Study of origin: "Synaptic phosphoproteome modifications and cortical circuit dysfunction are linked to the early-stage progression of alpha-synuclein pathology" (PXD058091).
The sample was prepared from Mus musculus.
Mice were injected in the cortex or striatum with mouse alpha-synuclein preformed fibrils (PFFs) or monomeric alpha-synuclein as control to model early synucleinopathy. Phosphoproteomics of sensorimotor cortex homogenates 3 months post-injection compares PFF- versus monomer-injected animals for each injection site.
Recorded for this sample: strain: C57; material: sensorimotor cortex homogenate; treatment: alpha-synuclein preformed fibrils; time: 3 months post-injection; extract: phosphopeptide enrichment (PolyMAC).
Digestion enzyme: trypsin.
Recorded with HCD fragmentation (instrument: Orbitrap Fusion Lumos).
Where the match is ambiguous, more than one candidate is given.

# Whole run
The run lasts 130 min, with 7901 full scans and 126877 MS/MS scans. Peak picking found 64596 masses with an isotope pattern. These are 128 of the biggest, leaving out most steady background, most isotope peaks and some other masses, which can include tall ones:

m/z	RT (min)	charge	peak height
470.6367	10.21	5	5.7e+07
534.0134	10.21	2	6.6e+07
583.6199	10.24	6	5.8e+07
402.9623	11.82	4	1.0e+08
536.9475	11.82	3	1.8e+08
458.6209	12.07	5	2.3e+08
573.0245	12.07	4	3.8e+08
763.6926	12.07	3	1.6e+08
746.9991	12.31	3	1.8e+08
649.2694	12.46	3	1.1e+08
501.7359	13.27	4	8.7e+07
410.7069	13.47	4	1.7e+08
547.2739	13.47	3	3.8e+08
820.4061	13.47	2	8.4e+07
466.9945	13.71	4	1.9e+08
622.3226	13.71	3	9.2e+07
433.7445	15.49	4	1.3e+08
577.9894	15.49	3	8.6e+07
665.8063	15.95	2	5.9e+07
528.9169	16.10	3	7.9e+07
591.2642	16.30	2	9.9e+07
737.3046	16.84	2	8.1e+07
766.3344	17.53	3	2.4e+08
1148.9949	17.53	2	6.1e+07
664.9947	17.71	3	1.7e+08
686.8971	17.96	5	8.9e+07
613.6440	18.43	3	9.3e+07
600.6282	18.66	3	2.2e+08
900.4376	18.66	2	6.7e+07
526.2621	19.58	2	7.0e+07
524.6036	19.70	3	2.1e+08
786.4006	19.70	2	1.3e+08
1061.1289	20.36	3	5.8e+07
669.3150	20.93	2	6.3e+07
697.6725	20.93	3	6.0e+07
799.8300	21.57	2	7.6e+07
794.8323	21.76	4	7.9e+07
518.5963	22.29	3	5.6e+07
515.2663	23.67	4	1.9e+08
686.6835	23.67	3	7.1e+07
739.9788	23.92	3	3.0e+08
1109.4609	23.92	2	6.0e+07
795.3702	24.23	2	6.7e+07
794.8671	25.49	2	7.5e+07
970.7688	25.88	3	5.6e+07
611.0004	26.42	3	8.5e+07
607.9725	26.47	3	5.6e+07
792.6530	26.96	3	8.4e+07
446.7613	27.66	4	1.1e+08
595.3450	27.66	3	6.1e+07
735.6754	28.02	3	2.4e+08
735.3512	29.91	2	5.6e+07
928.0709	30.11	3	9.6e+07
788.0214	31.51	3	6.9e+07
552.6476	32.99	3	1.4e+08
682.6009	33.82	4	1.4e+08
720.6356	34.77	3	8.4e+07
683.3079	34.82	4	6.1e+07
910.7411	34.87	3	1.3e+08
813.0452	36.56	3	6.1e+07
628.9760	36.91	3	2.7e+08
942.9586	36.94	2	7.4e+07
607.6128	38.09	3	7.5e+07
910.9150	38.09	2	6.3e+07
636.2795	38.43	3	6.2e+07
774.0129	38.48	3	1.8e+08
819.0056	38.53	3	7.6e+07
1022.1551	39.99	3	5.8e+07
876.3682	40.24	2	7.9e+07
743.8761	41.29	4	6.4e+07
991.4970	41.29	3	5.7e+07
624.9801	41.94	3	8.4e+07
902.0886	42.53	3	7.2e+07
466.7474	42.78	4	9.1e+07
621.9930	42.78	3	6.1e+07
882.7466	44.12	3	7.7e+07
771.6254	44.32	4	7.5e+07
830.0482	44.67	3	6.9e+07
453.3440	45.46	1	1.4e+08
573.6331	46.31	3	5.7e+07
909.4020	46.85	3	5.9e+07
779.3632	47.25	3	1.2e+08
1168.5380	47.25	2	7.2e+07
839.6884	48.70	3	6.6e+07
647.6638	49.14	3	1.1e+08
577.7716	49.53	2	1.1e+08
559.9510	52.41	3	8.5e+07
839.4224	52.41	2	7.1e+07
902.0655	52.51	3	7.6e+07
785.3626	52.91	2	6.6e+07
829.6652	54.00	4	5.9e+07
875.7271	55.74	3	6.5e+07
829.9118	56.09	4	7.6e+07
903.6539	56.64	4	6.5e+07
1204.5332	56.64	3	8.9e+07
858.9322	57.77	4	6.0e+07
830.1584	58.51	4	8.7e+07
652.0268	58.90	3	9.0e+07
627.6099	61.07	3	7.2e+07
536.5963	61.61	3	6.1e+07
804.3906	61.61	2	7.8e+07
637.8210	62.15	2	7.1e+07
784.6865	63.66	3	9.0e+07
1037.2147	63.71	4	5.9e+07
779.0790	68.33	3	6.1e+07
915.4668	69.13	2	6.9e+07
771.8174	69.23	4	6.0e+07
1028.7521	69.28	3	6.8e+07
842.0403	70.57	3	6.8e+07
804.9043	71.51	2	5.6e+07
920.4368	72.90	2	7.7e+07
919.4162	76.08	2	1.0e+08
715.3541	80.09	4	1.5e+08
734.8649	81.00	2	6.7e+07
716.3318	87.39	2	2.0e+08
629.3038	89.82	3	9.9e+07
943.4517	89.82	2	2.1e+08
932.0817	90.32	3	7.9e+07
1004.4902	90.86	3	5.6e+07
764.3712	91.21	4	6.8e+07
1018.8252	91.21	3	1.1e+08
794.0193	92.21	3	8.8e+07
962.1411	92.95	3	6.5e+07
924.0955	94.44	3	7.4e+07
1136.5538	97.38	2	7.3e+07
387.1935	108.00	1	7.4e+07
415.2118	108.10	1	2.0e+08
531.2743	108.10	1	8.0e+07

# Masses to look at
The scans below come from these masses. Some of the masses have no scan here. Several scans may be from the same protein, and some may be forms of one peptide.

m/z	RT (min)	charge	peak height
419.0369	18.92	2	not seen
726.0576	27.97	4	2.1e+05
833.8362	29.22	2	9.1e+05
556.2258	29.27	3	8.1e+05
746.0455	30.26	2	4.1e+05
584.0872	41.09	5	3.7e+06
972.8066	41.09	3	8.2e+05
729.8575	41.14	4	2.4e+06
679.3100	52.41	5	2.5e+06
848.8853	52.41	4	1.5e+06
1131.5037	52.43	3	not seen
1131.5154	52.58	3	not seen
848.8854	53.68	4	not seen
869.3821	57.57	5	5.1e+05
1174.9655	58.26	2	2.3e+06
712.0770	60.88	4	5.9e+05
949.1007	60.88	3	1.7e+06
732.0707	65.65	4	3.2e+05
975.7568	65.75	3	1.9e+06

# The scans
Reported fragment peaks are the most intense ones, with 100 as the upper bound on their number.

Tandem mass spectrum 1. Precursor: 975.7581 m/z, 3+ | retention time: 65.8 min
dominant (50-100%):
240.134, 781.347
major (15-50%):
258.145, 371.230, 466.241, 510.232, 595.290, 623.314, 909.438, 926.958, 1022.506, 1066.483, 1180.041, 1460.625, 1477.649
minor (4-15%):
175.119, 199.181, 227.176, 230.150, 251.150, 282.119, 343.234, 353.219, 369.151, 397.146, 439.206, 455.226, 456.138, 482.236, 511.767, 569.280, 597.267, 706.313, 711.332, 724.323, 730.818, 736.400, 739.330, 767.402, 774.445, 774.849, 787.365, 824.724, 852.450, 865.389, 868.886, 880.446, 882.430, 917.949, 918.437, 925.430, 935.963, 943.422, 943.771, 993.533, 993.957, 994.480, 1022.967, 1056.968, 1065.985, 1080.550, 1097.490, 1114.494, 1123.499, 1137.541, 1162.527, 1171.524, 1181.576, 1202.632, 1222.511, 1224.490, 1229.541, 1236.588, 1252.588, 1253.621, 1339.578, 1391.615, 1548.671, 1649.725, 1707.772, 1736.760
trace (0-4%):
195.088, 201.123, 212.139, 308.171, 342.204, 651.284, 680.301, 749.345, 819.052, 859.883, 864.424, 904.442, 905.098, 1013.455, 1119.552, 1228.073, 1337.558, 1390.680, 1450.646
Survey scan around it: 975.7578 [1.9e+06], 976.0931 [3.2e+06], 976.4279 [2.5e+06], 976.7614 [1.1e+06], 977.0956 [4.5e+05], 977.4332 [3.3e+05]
Labelled peaks:
* 175.119 = y1
* 195.088 = int(GH)
* 199.181 = int(II-CO)
* 201.123 = int(SI)
* 227.176 = int(II)
* 230.150 = a3
* 240.134 = b3-H2O
* 251.150 = int(HL)
* 258.145 = b3
* 282.119 = int(SGH)
* 308.171 = int(GHL)
* 342.204 = int(ILD)
* 343.234 = a4
* 353.219 = b4-H2O
* 371.230 = b4
* 397.146 = int(DSGH)
* 455.226 = y8 2+
* 466.241 = y4
* 511.767 = y9 2+
* 569.280 = y10 2+
* 595.290 = y5
* 706.313 = y6-H2O
* 724.323 = y6
* 781.347 = y7
* 880.446 = b9
* 909.438 = y8
* 993.533 = b10
* 1022.506 = y9
* 1080.550 = b11
* 1119.552 = y10-H2O
* 1137.541 = y10
* 1252.588 = y11
Interpretation: GSIILDSGHLSTAS(ph)S(ph)SDDLKGEEGSFR
Estimated confidence: 20%
Next best: GSIILDSGHLST(ph)AS(ph)SSDDLKGEEGSFR, 15%; GSIILDSGHLSTAS(ph)SS(ph)DDLKGEEGSFR, 10%; GSIILDSGHLSTASS(ph)S(ph)DDLKGEEGSFR, 10%; another sequence or form, 45%
The fragments leave the site open.
From: Unconventional myosin-XVIIIa (Myo18a, Q9JMH9), if the peptide is right

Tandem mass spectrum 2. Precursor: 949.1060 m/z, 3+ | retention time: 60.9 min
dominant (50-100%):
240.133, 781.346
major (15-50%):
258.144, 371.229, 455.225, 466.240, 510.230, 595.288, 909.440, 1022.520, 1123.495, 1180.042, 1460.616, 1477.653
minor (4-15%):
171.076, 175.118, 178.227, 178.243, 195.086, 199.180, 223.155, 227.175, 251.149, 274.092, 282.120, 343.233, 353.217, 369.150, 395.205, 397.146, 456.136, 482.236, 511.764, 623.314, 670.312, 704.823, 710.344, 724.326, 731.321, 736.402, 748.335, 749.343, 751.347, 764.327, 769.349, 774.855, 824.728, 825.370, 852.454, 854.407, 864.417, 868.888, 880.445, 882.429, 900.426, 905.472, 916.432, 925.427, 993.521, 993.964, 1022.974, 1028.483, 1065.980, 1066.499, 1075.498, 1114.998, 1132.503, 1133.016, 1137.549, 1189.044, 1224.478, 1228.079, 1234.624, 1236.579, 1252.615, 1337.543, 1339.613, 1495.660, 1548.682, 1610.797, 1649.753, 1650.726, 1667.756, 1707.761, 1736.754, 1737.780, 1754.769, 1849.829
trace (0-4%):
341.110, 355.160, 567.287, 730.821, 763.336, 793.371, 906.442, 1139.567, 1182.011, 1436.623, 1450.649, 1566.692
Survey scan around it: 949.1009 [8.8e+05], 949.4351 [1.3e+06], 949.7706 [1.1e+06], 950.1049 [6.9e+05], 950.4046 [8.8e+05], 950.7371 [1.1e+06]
Labelled peaks:
* 175.118 = y1
* 195.086 = int(GH)
* 199.180 = int(II-CO)
* 223.155 = int(HL-CO)
* 227.175 = int(II)
* 240.133 = b3-H2O
* 251.149 = int(HL)
* 258.144 = b3
* 282.120 = int(SGH)
* 343.233 = a4
* 353.217 = b4-H2O
* 371.229 = b4
* 395.205 = int(SGHL)
* 397.146 = int(DSGH)
* 455.225 = y8 2+
* 466.240 = y4
* 511.764 = y9 2+
* 595.288 = y5
* 670.312 = y12 2+
* 704.823 = y13-H3PO4 2+
* 724.326 = y6
* 748.335 = y14-H3PO4 2+
* 763.336 = y7-H2O
* 764.327 = y7-NH3
* 781.346 = y7
* 852.454 = a9
* 880.445 = b9
* 909.440 = y8
* 916.432 = parent-H3PO4 3+
* 993.521 = b10
* 1022.520 = y9
* 1132.503 = y22-H3PO4 2+
* 1137.549 = y10
* 1182.011 = b23-NH3 2+
* 1189.044 = y23-H3PO4 2+
* 1234.624 = b13-H2O
* 1339.613 = y12
* 1495.660 = y14-H3PO4
* 1566.692 = y15-H3PO4
* 1667.756 = y16-H3PO4
* 1754.769 = y17-H3PO4
Interpretation: GSIILDSGHLSTASS(ph)SDDLKGEEGSFR
Estimated confidence: 90%
Next best: GSIILDSGHLSTAS(ph)SSDDLKGEEGSFR, 10%
The fragments leave the site open.
From: Unconventional myosin-XVIIIa (Myo18a, Q9JMH9)

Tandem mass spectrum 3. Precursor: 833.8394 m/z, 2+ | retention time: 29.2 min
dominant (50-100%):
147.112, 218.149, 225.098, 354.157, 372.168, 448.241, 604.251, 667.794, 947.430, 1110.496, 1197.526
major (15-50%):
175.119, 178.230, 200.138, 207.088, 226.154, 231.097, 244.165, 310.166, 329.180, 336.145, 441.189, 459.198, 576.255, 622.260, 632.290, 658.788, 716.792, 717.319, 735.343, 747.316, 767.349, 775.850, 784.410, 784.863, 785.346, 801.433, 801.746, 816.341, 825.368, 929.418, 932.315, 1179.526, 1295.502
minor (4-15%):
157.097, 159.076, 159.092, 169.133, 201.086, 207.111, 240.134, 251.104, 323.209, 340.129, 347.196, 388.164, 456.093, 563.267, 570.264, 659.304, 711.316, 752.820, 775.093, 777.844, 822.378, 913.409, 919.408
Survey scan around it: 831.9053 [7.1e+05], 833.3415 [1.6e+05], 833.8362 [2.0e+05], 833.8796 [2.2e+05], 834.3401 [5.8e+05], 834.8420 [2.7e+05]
Labelled peaks:
* 147.112 = y1
* 200.138 = y2-H2O
* 201.086 = int(EA)
* 207.088 = int(SH-H2O)
* 207.111 = a2
* 218.149 = y2
* 225.098 = int(SH)
* 231.097 = int(TE)
* 251.104 = int(SY)
* 329.180 = y3-H2O
* 347.196 = y3
* 354.157 = b3-H2O
* 372.168 = b3
* 388.164 = int(HSY)
* 441.189 = b4-H2O
* 448.241 = y4
* 459.198 = b4
* 563.267 = y5
* 604.251 = b5-H2O
* 622.260 = b5
* 632.290 = y6-H3PO4
* 667.794 = y12-H3PO4 2+
* 711.316 = y13-H3PO4 2+
* 716.792 = y12 2+
* 735.343 = b6
* 747.316 = y7-H3PO4
* 822.378 = b7
* 932.315 = y8
* 947.430 = y9-H3PO4
* 1110.496 = y10-H3PO4
* 1197.526 = y11-H3PO4
* 1295.502 = y11
Interpretation: FSHSYLSDS(ph)DTEAK
Estimated confidence: 95%
From: Unconventional myosin-XVIIIa (Myo18a, Q9JMH9)

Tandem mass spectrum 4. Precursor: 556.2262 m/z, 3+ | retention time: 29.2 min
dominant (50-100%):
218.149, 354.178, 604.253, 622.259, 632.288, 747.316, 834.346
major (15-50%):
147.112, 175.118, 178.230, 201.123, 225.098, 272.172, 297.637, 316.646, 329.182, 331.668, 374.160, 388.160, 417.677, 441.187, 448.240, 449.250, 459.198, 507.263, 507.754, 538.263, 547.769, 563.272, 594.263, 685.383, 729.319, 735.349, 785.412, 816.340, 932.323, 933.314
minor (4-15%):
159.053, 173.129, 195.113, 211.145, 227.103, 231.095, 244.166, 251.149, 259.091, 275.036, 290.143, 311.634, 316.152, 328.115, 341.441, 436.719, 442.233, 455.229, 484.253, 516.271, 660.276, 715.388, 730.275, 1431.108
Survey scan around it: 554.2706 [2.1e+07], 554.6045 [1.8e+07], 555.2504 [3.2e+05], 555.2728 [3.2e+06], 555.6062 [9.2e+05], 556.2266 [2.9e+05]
The same neutral mass as scan 3, in a different charge state and at about the same time. Shared peaks include scan 3's b4, b5, b6, y1, y2, y4, y5 and y8.
Labelled peaks:
* 147.112 = y1
* 201.123 = y2-NH3
* 218.149 = y2
* 225.098 = int(SH)
* 231.095 = int(TE)
* 311.634 = b5 2+
* 316.152 = int(LSD)
* 316.646 = y6-H3PO4 2+
* 329.182 = y3-H2O
* 374.160 = y7-H3PO4 2+
* 388.160 = int(HSY)
* 417.677 = y8-H3PO4 2+
* 441.187 = b4-H2O
* 448.240 = y4
* 459.198 = b4
* 563.272 = y5
* 594.263 = a5
* 604.253 = b5-H2O
* 622.259 = b5
* 632.288 = y6-H3PO4
* 730.275 = y6
* 735.349 = b6
* 747.316 = y7-H3PO4
* 834.346 = y8-H3PO4
* 932.323 = y8
Interpretation: FSHSYLSDS(ph)DTEAK
Estimated confidence: 99%
From: Unconventional myosin-XVIIIa (Myo18a, Q9JMH9)

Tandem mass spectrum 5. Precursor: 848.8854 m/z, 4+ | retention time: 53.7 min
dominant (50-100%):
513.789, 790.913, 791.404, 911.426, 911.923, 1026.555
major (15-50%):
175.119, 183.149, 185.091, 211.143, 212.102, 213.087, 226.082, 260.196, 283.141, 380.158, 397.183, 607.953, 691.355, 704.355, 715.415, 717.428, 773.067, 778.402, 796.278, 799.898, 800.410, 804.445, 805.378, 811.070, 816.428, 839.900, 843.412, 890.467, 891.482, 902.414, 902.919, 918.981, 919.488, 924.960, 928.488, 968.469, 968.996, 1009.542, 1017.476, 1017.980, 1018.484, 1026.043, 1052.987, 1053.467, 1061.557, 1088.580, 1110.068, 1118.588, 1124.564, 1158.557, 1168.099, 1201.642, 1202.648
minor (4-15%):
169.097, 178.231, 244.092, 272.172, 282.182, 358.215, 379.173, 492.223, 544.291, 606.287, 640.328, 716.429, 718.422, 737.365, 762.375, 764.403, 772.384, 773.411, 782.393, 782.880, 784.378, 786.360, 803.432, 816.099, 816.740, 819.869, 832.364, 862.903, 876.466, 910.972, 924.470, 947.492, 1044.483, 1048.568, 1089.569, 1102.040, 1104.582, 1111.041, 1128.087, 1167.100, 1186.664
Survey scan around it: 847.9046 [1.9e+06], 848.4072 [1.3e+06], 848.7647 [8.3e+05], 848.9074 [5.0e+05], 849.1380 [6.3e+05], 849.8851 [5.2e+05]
Labelled peaks:
* 175.119 = y1
* 244.092 = b3-H3PO4
* 272.172 = y2
* 282.182 = int(PLA)
* 358.215 = y6 2+
* 513.789 = y9 2+
* 607.953 = y16 3+
* 704.355 = y12 2+
* 715.415 = y6
* 737.365 = b14-H3PO4 2+
* 786.360 = b14 2+
* 805.378 = y28 4+
* 862.903 = y15 2+
* 902.414 = y16-H2O 2+
* 902.919 = y16-NH3 2+
* 911.426 = y16 2+
* 911.923 = y16 2+ isotope
* 1009.542 = y9-NH3
* 1017.476 = y18 2+
* 1017.980 = y18 2+ isotope
* 1018.484 = y18 2+ 2nd isotope
* 1026.555 = y9
* 1044.483 = y19-NH3 2+
* 1052.987 = y19 2+
* 1124.564 = y10-NH3
Interpretation: SSS(ph)PTSHWKPLAPDPSDDEHDPVDSISRPR
Estimated confidence: 45%
Next best: SS(ph)SPTSHWKPLAPDPSDDEHDPVDSISRPR, 20%; S(ph)SSPTSHWKPLAPDPSDDEHDPVDSISRPR, 15%; SSSPTS(ph)HWKPLAPDPSDDEHDPVDSISRPR, 5%; another sequence or form, 15%
The fragments leave the site open.
From: Unconventional myosin-XVIIIa (Myo18a, Q9JMH9)

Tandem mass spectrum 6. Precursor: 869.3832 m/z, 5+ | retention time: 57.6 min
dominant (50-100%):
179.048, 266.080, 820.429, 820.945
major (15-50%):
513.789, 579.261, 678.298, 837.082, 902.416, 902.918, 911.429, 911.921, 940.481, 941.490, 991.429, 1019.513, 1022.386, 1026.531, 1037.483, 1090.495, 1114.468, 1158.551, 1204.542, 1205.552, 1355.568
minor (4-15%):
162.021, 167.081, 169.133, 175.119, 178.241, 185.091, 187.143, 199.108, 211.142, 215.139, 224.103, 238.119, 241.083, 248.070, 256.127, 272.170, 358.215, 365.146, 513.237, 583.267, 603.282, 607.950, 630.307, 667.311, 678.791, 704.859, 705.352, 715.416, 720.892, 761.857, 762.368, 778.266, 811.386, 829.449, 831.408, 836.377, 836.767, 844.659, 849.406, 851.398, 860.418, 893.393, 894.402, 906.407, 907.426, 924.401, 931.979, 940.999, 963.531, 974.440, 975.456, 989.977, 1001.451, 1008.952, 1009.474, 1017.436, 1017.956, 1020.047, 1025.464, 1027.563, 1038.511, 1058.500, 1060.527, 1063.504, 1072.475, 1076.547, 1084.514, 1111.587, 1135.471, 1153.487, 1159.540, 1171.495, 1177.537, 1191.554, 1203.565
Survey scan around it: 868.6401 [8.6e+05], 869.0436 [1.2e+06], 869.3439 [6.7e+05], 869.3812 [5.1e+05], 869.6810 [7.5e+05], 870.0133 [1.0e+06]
Labelled peaks:
* 175.119 = y1
* 238.119 = b3-H2O
* 256.127 = b3
* 272.170 = y2
* 358.215 = y6 2+
* 513.789 = y9 2+
* 607.950 = y16 3+
* 715.416 = y6
* 761.857 = y13 2+
* 902.416 = y16-H2O 2+
* 902.918 = y16-NH3 2+
* 911.429 = y16 2+
* 1008.952 = y18-NH3 2+
Interpretation: APSDDGS(ph)LKSSS(ph)PTSHWKPLAPDPSDDEHDPVDSISRPR
Estimated confidence: 5%
Next best: APSDDGSLKS(ph)SS(ph)PTSHWKPLAPDPSDDEHDPVDSISRPR, 5%; APSDDGSLKSS(ph)S(ph)PTSHWKPLAPDPSDDEHDPVDSISRPR, 5%; APSDDGSLKSSS(ph)PTS(ph)HWKPLAPDPSDDEHDPVDSISRPR, 5%; another sequence or form, 80%
The fragments leave the site open.
From: Unconventional myosin-XVIIIa (Myo18a, Q9JMH9), if the peptide is right

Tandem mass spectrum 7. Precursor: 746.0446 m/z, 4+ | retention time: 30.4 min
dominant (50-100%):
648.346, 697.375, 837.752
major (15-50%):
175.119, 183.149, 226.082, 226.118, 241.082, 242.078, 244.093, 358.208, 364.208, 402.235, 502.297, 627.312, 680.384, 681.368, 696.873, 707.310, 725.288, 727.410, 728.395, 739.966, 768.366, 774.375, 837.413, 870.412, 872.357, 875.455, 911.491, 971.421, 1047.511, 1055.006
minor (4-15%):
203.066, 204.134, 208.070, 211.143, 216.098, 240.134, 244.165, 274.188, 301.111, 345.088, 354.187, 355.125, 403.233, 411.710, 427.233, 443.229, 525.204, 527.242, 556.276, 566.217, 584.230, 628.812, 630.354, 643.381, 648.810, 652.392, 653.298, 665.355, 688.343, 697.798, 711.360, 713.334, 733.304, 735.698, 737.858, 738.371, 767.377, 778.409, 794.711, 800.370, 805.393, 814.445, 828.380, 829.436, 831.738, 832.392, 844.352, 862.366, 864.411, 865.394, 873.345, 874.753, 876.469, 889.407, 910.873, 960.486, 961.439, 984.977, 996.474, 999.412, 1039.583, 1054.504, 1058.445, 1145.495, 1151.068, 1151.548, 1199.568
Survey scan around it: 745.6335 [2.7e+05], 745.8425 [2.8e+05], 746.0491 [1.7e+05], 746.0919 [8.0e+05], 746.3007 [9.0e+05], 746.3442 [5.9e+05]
Labelled peaks: none made
Interpretation: no peptide assigned

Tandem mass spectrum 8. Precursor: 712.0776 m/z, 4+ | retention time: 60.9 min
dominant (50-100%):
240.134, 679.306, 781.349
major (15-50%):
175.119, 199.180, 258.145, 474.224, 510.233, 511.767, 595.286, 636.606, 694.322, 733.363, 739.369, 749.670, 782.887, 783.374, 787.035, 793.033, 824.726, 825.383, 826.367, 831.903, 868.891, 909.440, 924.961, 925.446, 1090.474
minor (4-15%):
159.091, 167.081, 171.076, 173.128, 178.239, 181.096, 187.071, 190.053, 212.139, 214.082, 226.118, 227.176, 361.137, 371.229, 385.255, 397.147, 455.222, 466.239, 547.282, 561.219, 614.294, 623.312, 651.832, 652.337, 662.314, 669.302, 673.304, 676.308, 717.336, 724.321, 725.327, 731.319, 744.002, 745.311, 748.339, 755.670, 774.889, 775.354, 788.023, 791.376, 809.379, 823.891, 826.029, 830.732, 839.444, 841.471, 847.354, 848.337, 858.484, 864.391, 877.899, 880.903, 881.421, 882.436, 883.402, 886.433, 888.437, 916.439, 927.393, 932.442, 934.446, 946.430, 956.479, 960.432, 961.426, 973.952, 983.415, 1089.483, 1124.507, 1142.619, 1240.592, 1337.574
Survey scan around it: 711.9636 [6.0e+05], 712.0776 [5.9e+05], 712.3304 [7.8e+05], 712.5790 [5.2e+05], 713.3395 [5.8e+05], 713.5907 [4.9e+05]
Labelled peaks:
* 175.119 = y1
* 240.134 = b3-H2O
* 258.145 = b3
* 371.229 = b4
* 397.147 = int(DSGH)
* 455.222 = y8 2+
* 466.239 = y4
* 511.767 = y9 2+
* 595.286 = y5
* 724.321 = y6
* 748.339 = y14-H3PO4 2+
* 749.670 = y21 3+
* 781.349 = y7
* 877.899 = y17-H3PO4 2+
* 909.440 = y8
* 934.446 = y18-H3PO4 2+
* 983.415 = y18 2+
Interpretation: GSIILDSGHLSTAS(ph)SSDDLKGEEGSFR
Estimated confidence: 35%
Next best: GSIILDSGHLSTASS(ph)SDDLKGEEGSFR, 30%; GSIILDSGHLSTASSS(ph)DDLKGEEGSFR, 25%
The fragments leave the site open.
From: Unconventional myosin-XVIIIa (Myo18a, Q9JMH9)

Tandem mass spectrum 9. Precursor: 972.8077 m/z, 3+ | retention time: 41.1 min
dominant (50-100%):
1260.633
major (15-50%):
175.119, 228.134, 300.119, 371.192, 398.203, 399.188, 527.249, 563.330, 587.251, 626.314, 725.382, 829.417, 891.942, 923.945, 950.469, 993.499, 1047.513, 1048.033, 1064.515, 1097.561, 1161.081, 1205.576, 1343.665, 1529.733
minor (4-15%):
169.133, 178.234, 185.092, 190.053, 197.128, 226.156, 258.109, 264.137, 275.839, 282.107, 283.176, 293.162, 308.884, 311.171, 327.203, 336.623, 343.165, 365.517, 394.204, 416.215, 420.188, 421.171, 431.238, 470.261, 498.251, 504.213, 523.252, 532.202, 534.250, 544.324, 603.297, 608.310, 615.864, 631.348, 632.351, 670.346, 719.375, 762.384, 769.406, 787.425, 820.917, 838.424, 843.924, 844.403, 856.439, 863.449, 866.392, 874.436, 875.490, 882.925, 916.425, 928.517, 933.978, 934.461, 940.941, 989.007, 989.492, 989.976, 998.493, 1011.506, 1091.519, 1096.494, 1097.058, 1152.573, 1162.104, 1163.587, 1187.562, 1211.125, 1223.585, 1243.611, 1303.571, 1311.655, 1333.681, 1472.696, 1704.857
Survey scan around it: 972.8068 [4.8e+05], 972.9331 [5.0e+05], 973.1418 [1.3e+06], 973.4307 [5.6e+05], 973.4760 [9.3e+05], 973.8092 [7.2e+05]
Labelled peaks:
* 169.133 = a2
* 175.119 = y1
* 197.128 = b2
* 282.107 = int(PSD-H2O)
* 300.119 = int(PSD)
* 327.203 = int(VQV)
* 371.192 = a4
* 399.188 = b4
* 420.188 = int(QYQ)
* 421.171 = int(YQE)
* 470.261 = a5
* 498.251 = b5
* 527.249 = int(PSDVQ)
* 563.330 = y4
* 603.297 = y10-H3PO4 2+
* 608.310 = b6-H2O
* 626.314 = b6
* 632.351 = y5-H3PO4
* 725.382 = b7
* 769.406 = y6-H3PO4
* 856.439 = y7-H3PO4
* 993.499 = y8-H3PO4
* 1097.058 = y18-H3PO4 2+
* 1097.561 = b10-H2O
* 1161.081 = y19-H3PO4 2+
* 1205.576 = y10-H3PO4
* 1303.571 = y10
* 1311.655 = y22-H3PO4 2+
* 1333.681 = y11-H3PO4
Interpretation: VPSDVQVVQYQELKPDHSHS(ph)PYKR
Estimated confidence: 95%
Next best: VPSDVQVVQYQELKPDHS(ph)HSPYKR, 5%
The fragments leave the site open.
From: Multiple C2 and transmembrane domain-containing protein 1 (Mctp1, E9PV86)

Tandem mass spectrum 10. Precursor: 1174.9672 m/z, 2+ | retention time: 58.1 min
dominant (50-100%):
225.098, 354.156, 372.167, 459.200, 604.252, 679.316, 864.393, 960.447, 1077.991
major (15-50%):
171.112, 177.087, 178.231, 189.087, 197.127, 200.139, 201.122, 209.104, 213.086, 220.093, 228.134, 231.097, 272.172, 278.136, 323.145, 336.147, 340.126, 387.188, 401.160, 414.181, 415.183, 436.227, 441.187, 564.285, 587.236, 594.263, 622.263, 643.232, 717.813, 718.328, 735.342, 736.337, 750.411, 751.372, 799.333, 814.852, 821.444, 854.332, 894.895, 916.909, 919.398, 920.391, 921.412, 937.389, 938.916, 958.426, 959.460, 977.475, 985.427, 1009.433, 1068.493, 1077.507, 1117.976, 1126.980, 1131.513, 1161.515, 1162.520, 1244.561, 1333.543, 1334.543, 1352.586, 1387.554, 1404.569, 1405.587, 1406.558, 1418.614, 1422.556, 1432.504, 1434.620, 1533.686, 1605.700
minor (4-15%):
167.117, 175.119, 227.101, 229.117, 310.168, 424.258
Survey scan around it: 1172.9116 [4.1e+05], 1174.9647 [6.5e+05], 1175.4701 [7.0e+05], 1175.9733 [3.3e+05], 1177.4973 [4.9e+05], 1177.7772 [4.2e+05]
Labelled peaks:
* 177.087 = y2
* 278.136 = y3
* 354.156 = b3-H2O
* 372.167 = b3
* 441.187 = b4-H2O
* 459.200 = b4
* 604.252 = b5-H2O
* 622.263 = b5
* 735.342 = b6
* 919.398 = b8-H3PO4
Interpretation: FSHSYLS(ph)DS(ph)DTEAKLTETSA
Estimated confidence: 30%
Next best: FSHSYLS(ph)DSDT(ph)EAKLTETSA, 25%; FSHSYLS(ph)DSDTEAKLT(ph)ETSA, 10%; FSHSYLSDS(ph)DT(ph)EAKLTETSA, 10%; another sequence or form, 25%
The fragments leave the site open.
From: Unconventional myosin-XVIIIa (Myo18a, Q9JMH9), if the peptide is right

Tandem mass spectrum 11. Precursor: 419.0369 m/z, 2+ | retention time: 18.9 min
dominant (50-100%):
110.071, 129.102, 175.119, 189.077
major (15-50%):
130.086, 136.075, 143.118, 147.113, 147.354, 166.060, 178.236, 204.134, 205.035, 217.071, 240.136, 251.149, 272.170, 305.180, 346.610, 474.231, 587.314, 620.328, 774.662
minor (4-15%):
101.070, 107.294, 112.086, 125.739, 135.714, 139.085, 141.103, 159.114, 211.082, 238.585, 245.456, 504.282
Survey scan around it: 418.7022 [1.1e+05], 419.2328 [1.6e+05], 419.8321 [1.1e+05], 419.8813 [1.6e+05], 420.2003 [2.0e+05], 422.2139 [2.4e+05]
Labelled peaks: none made
Interpretation: no peptide assigned

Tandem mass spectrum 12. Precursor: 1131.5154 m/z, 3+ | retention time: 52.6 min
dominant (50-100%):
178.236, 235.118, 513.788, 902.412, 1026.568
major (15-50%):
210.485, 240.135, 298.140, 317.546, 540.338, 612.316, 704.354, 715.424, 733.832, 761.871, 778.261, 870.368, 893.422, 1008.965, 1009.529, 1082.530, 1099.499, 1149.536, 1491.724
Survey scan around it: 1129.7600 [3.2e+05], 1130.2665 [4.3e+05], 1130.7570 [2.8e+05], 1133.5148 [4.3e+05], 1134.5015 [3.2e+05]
Labelled peaks:
* 513.788 = y9 2+
* 704.354 = y12 2+
* 715.424 = y6
* 761.871 = y13 2+
* 870.368 = b8
* 902.412 = y16-H3PO4 2+
* 1026.568 = y9
* 1491.724 = b14
Interpretation: SSSPTSHWKPLAPDPS(ph)DDEHDPVDSISRPR
Estimated confidence: 60%
Next best: another sequence or form, 40%
From: Unconventional myosin-XVIIIa (Myo18a, Q9JMH9), if the peptide is right

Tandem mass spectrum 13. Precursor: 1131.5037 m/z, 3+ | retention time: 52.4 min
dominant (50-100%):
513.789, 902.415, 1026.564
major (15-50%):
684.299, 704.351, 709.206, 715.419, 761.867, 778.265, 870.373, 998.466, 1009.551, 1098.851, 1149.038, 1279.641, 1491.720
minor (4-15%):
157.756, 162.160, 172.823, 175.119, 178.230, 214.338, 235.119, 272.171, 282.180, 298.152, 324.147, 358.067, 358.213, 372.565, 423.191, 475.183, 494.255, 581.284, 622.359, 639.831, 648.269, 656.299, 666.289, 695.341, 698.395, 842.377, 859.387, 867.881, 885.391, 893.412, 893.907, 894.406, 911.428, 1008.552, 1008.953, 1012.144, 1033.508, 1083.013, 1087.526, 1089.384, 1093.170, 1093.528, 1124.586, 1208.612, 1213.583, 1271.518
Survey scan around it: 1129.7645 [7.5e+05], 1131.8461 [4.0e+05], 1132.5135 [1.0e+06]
Labelled peaks:
* 175.119 = y1
* 272.171 = y2
* 282.180 = int(PLA)
* 324.147 = int(HW)
* 358.213 = y6 2+
* 513.789 = y9 2+
* 639.831 = y11 2+
* 656.299 = a7
* 666.289 = b7-H2O
* 684.299 = b7
* 695.341 = y12-H2O 2+
* 698.395 = y6-NH3
* 704.351 = y12 2+
* 715.419 = y6
* 761.867 = y13 2+
* 842.377 = a8
* 870.373 = b8
* 902.415 = y16-H3PO4 2+
* 998.466 = b9
* 1008.552 = y9-H2O
* 1008.953 = b19-H3PO4 2+
* 1009.551 = y9-NH3
* 1026.564 = y9
* 1098.851 = parent-H3PO4 3+
* 1149.038 = y21-H3PO4 2+
* 1208.612 = b11
* 1279.641 = b12
* 1491.720 = b14
Interpretation: SSSPTSHWKPLAPDPS(ph)DDEHDPVDSISRPR
Estimated confidence: 90%
From: Unconventional myosin-XVIIIa (Myo18a, Q9JMH9)

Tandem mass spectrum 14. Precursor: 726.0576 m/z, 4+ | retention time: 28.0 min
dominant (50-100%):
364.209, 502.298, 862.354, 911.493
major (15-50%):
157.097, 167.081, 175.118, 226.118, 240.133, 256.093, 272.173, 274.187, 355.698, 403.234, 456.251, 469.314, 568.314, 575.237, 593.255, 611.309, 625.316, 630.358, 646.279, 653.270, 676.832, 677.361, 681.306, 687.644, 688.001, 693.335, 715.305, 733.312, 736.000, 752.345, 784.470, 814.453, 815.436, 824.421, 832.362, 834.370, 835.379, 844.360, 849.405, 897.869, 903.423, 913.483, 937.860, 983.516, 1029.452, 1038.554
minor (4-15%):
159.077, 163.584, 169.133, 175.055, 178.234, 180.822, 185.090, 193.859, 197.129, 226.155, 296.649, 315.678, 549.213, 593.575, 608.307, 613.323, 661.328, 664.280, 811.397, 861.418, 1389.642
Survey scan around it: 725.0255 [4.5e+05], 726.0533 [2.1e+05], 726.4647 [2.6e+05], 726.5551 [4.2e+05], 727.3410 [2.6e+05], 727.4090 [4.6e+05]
Labelled peaks:
* 175.118 = y1
* 240.133 = int(AAP)
* 274.187 = y2
* 355.698 = y6-NH3 2+
* 364.209 = y6 2+
* 403.234 = y3
* 456.251 = y8 2+
* 502.298 = y4
* 575.237 = b5
* 630.358 = y5
* 646.279 = b6
* 715.305 = b7-H2O
* 733.312 = b7
* 862.354 = b8
* 911.493 = y8
Interpretation: SRDESASETST(ph)PSEHS(ph)AAPSPQVEVR
Estimated confidence: 25%
Next best: SRDESASETS(ph)T(ph)PSEHSAAPSPQVEVR, 15%; SRDESASETST(ph)PS(ph)EHSAAPSPQVEVR, 15%; SRDESASETS(ph)TPSEHS(ph)AAPSPQVEVR, 10%; another sequence or form, 35%
The fragments leave the site open.
From: Unconventional myosin-XVIIIa (Myo18a, Q9JMH9), if the peptide is right

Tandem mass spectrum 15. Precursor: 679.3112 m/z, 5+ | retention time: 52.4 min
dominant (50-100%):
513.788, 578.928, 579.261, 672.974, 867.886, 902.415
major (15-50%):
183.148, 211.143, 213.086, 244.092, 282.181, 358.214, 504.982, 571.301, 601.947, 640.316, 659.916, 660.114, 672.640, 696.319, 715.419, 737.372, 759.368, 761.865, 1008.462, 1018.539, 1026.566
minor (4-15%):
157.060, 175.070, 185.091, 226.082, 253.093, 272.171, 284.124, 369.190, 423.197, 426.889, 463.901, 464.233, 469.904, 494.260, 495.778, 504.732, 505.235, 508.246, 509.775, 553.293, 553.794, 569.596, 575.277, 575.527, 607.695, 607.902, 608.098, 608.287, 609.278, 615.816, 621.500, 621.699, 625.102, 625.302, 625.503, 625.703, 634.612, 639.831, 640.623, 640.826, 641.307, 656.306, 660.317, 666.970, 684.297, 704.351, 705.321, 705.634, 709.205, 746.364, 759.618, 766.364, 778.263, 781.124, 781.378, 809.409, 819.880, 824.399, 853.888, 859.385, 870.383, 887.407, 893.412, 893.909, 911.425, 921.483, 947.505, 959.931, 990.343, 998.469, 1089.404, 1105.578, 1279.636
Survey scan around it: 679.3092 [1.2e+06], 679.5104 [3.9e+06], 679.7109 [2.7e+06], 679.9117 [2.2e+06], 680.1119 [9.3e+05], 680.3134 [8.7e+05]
Same neutral mass as scan 13, at another charge and at about the same time. Shared peaks include scan 13's y2, y6, y6 2+, y9, y9 2+, y11 2+, y12 2+ and y13 2+.
Labelled peaks:
* 157.060 = b2-H2O
* 175.070 = b2
* 244.092 = b3-H2O
* 272.171 = y2
* 282.181 = int(PLA)
* 284.124 = int(APD)
* 358.214 = y6 2+
* 423.197 = int(PTSH)
* 426.889 = y11 3+
* 469.904 = y12 3+
* 494.260 = int(PLAPD)
* 508.246 = y13 3+
* 513.788 = y9 2+
* 571.301 = y10 2+
* 609.278 = int(PTSHW)
* 639.831 = y11 2+
* 684.297 = b7
* 704.351 = y12 2+
* 705.634 = b19 3+
* 715.419 = y6
* 737.372 = int(PTSHWK)
* 746.364 = b14 2+
* 761.865 = y13 2+
* 853.888 = y15-H3PO4 2+
* 902.415 = y16-H3PO4 2+
* 959.931 = y17-H3PO4 2+
* 998.469 = b9
* 1008.462 = y18-H3PO4 2+
* 1026.566 = y9
* 1279.636 = b12
Interpretation: SSSPTSHWKPLAPDPS(ph)DDEHDPVDSISRPR
Estimated confidence: 99%
From: Unconventional myosin-XVIIIa (Myo18a, Q9JMH9)

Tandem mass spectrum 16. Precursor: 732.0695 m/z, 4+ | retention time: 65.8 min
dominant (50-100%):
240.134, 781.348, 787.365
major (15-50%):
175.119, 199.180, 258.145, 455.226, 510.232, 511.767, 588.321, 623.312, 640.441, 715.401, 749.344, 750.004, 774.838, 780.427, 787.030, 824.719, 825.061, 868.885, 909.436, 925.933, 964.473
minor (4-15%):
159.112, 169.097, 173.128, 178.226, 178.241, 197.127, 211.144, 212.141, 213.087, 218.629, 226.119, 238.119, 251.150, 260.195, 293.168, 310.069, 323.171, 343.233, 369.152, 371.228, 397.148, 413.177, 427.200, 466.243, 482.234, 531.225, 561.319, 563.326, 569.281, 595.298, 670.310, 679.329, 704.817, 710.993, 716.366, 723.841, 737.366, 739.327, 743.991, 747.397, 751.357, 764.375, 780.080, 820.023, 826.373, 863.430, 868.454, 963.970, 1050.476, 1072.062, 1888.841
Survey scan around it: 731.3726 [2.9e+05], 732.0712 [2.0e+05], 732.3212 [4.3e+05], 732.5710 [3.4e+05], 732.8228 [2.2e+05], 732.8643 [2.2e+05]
Labelled peaks:
* 175.119 = y1
* 240.134 = b3-H2O
* 258.145 = b3
* 343.233 = a4
* 371.228 = b4
* 397.148 = int(DSGH)
* 455.226 = y8 2+
* 466.243 = y4
* 511.767 = y9 2+
* 569.281 = y10 2+
* 670.310 = y12 2+
* 704.817 = y13-H3PO4 2+
* 781.348 = y7
* 909.436 = y8
Interpretation: GSIILDSGHLS(ph)TASS(ph)SDDLKGEEGSFR
Estimated confidence: 20%
Next best: GSIILDSGHLSTAS(ph)S(ph)SDDLKGEEGSFR, 15%; GSIILDSGHLST(ph)ASS(ph)SDDLKGEEGSFR, 15%; GSIILDS(ph)GHLSTASS(ph)SDDLKGEEGSFR, 15%; another sequence or form, 35%
The fragments leave the site open.
From: Unconventional myosin-XVIIIa (Myo18a, Q9JMH9), if the peptide is right

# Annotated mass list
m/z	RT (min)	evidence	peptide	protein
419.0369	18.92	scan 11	unknown	-
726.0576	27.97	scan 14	SRDESASETST(ph)PSEHS(ph)AAPSPQVEVR (only a guess)	Myo18a, if the peptide is right
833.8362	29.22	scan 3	FSHSYLSDS(ph)DTEAK	Myo18a
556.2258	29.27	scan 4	FSHSYLSDS(ph)DTEAK	Myo18a
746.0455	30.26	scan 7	unknown	-
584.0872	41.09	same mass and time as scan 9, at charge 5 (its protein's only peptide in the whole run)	VPSDVQVVQYQELKPDHSHS(ph)PYKR (site uncertain)	Mctp1 (rests on one peptide)
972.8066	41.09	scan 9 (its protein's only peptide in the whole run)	VPSDVQVVQYQELKPDHSHS(ph)PYKR (site uncertain)	Mctp1 (rests on one peptide)
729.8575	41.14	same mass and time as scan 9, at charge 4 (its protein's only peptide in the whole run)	VPSDVQVVQYQELKPDHSHS(ph)PYKR (site uncertain)	Mctp1 (rests on one peptide)
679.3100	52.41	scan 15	SSSPTSHWKPLAPDPS(ph)DDEHDPVDSISRPR	Myo18a
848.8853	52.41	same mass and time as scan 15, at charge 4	SSSPTSHWKPLAPDPS(ph)DDEHDPVDSISRPR	Myo18a
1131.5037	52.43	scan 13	SSSPTSHWKPLAPDPS(ph)DDEHDPVDSISRPR	Myo18a
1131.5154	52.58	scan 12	SSSPTSHWKPLAPDPS(ph)DDEHDPVDSISRPR (uncertain)	Myo18a, if the peptide is right
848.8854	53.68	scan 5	SSS(ph)PTSHWKPLAPDPSDDEHDPVDSISRPR (site uncertain)	Myo18a
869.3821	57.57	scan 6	APSDDGS(ph)LKSSS(ph)PTSHWKPLAPDPSDDEHDPVDSISRPR (only a guess)	Myo18a, if the peptide is right
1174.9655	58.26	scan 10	FSHSYLS(ph)DS(ph)DTEAKLTETSA (only a guess)	Myo18a, if the peptide is right
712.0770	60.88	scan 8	GSIILDSGHLSTAS(ph)SSDDLKGEEGSFR (site uncertain)	Myo18a
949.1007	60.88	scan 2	GSIILDSGHLSTASS(ph)SDDLKGEEGSFR (site uncertain)	Myo18a
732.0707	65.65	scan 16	GSIILDSGHLS(ph)TASS(ph)SDDLKGEEGSFR (only a guess)	Myo18a, if the peptide is right
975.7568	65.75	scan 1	GSIILDSGHLSTAS(ph)S(ph)SDDLKGEEGSFR (only a guess)	Myo18a, if the peptide is right

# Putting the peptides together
- Scans 2, 3, 4, 5, 8, 13 and 15: 3 peptides of Unconventional myosin-XVIIIa (Myo18a, Q9JMH9). These scans cover residues 88-114 and 2001-2044 of its 2050 residues. Scans 1, 6, 10, 12, 14 and 16 may belong here too.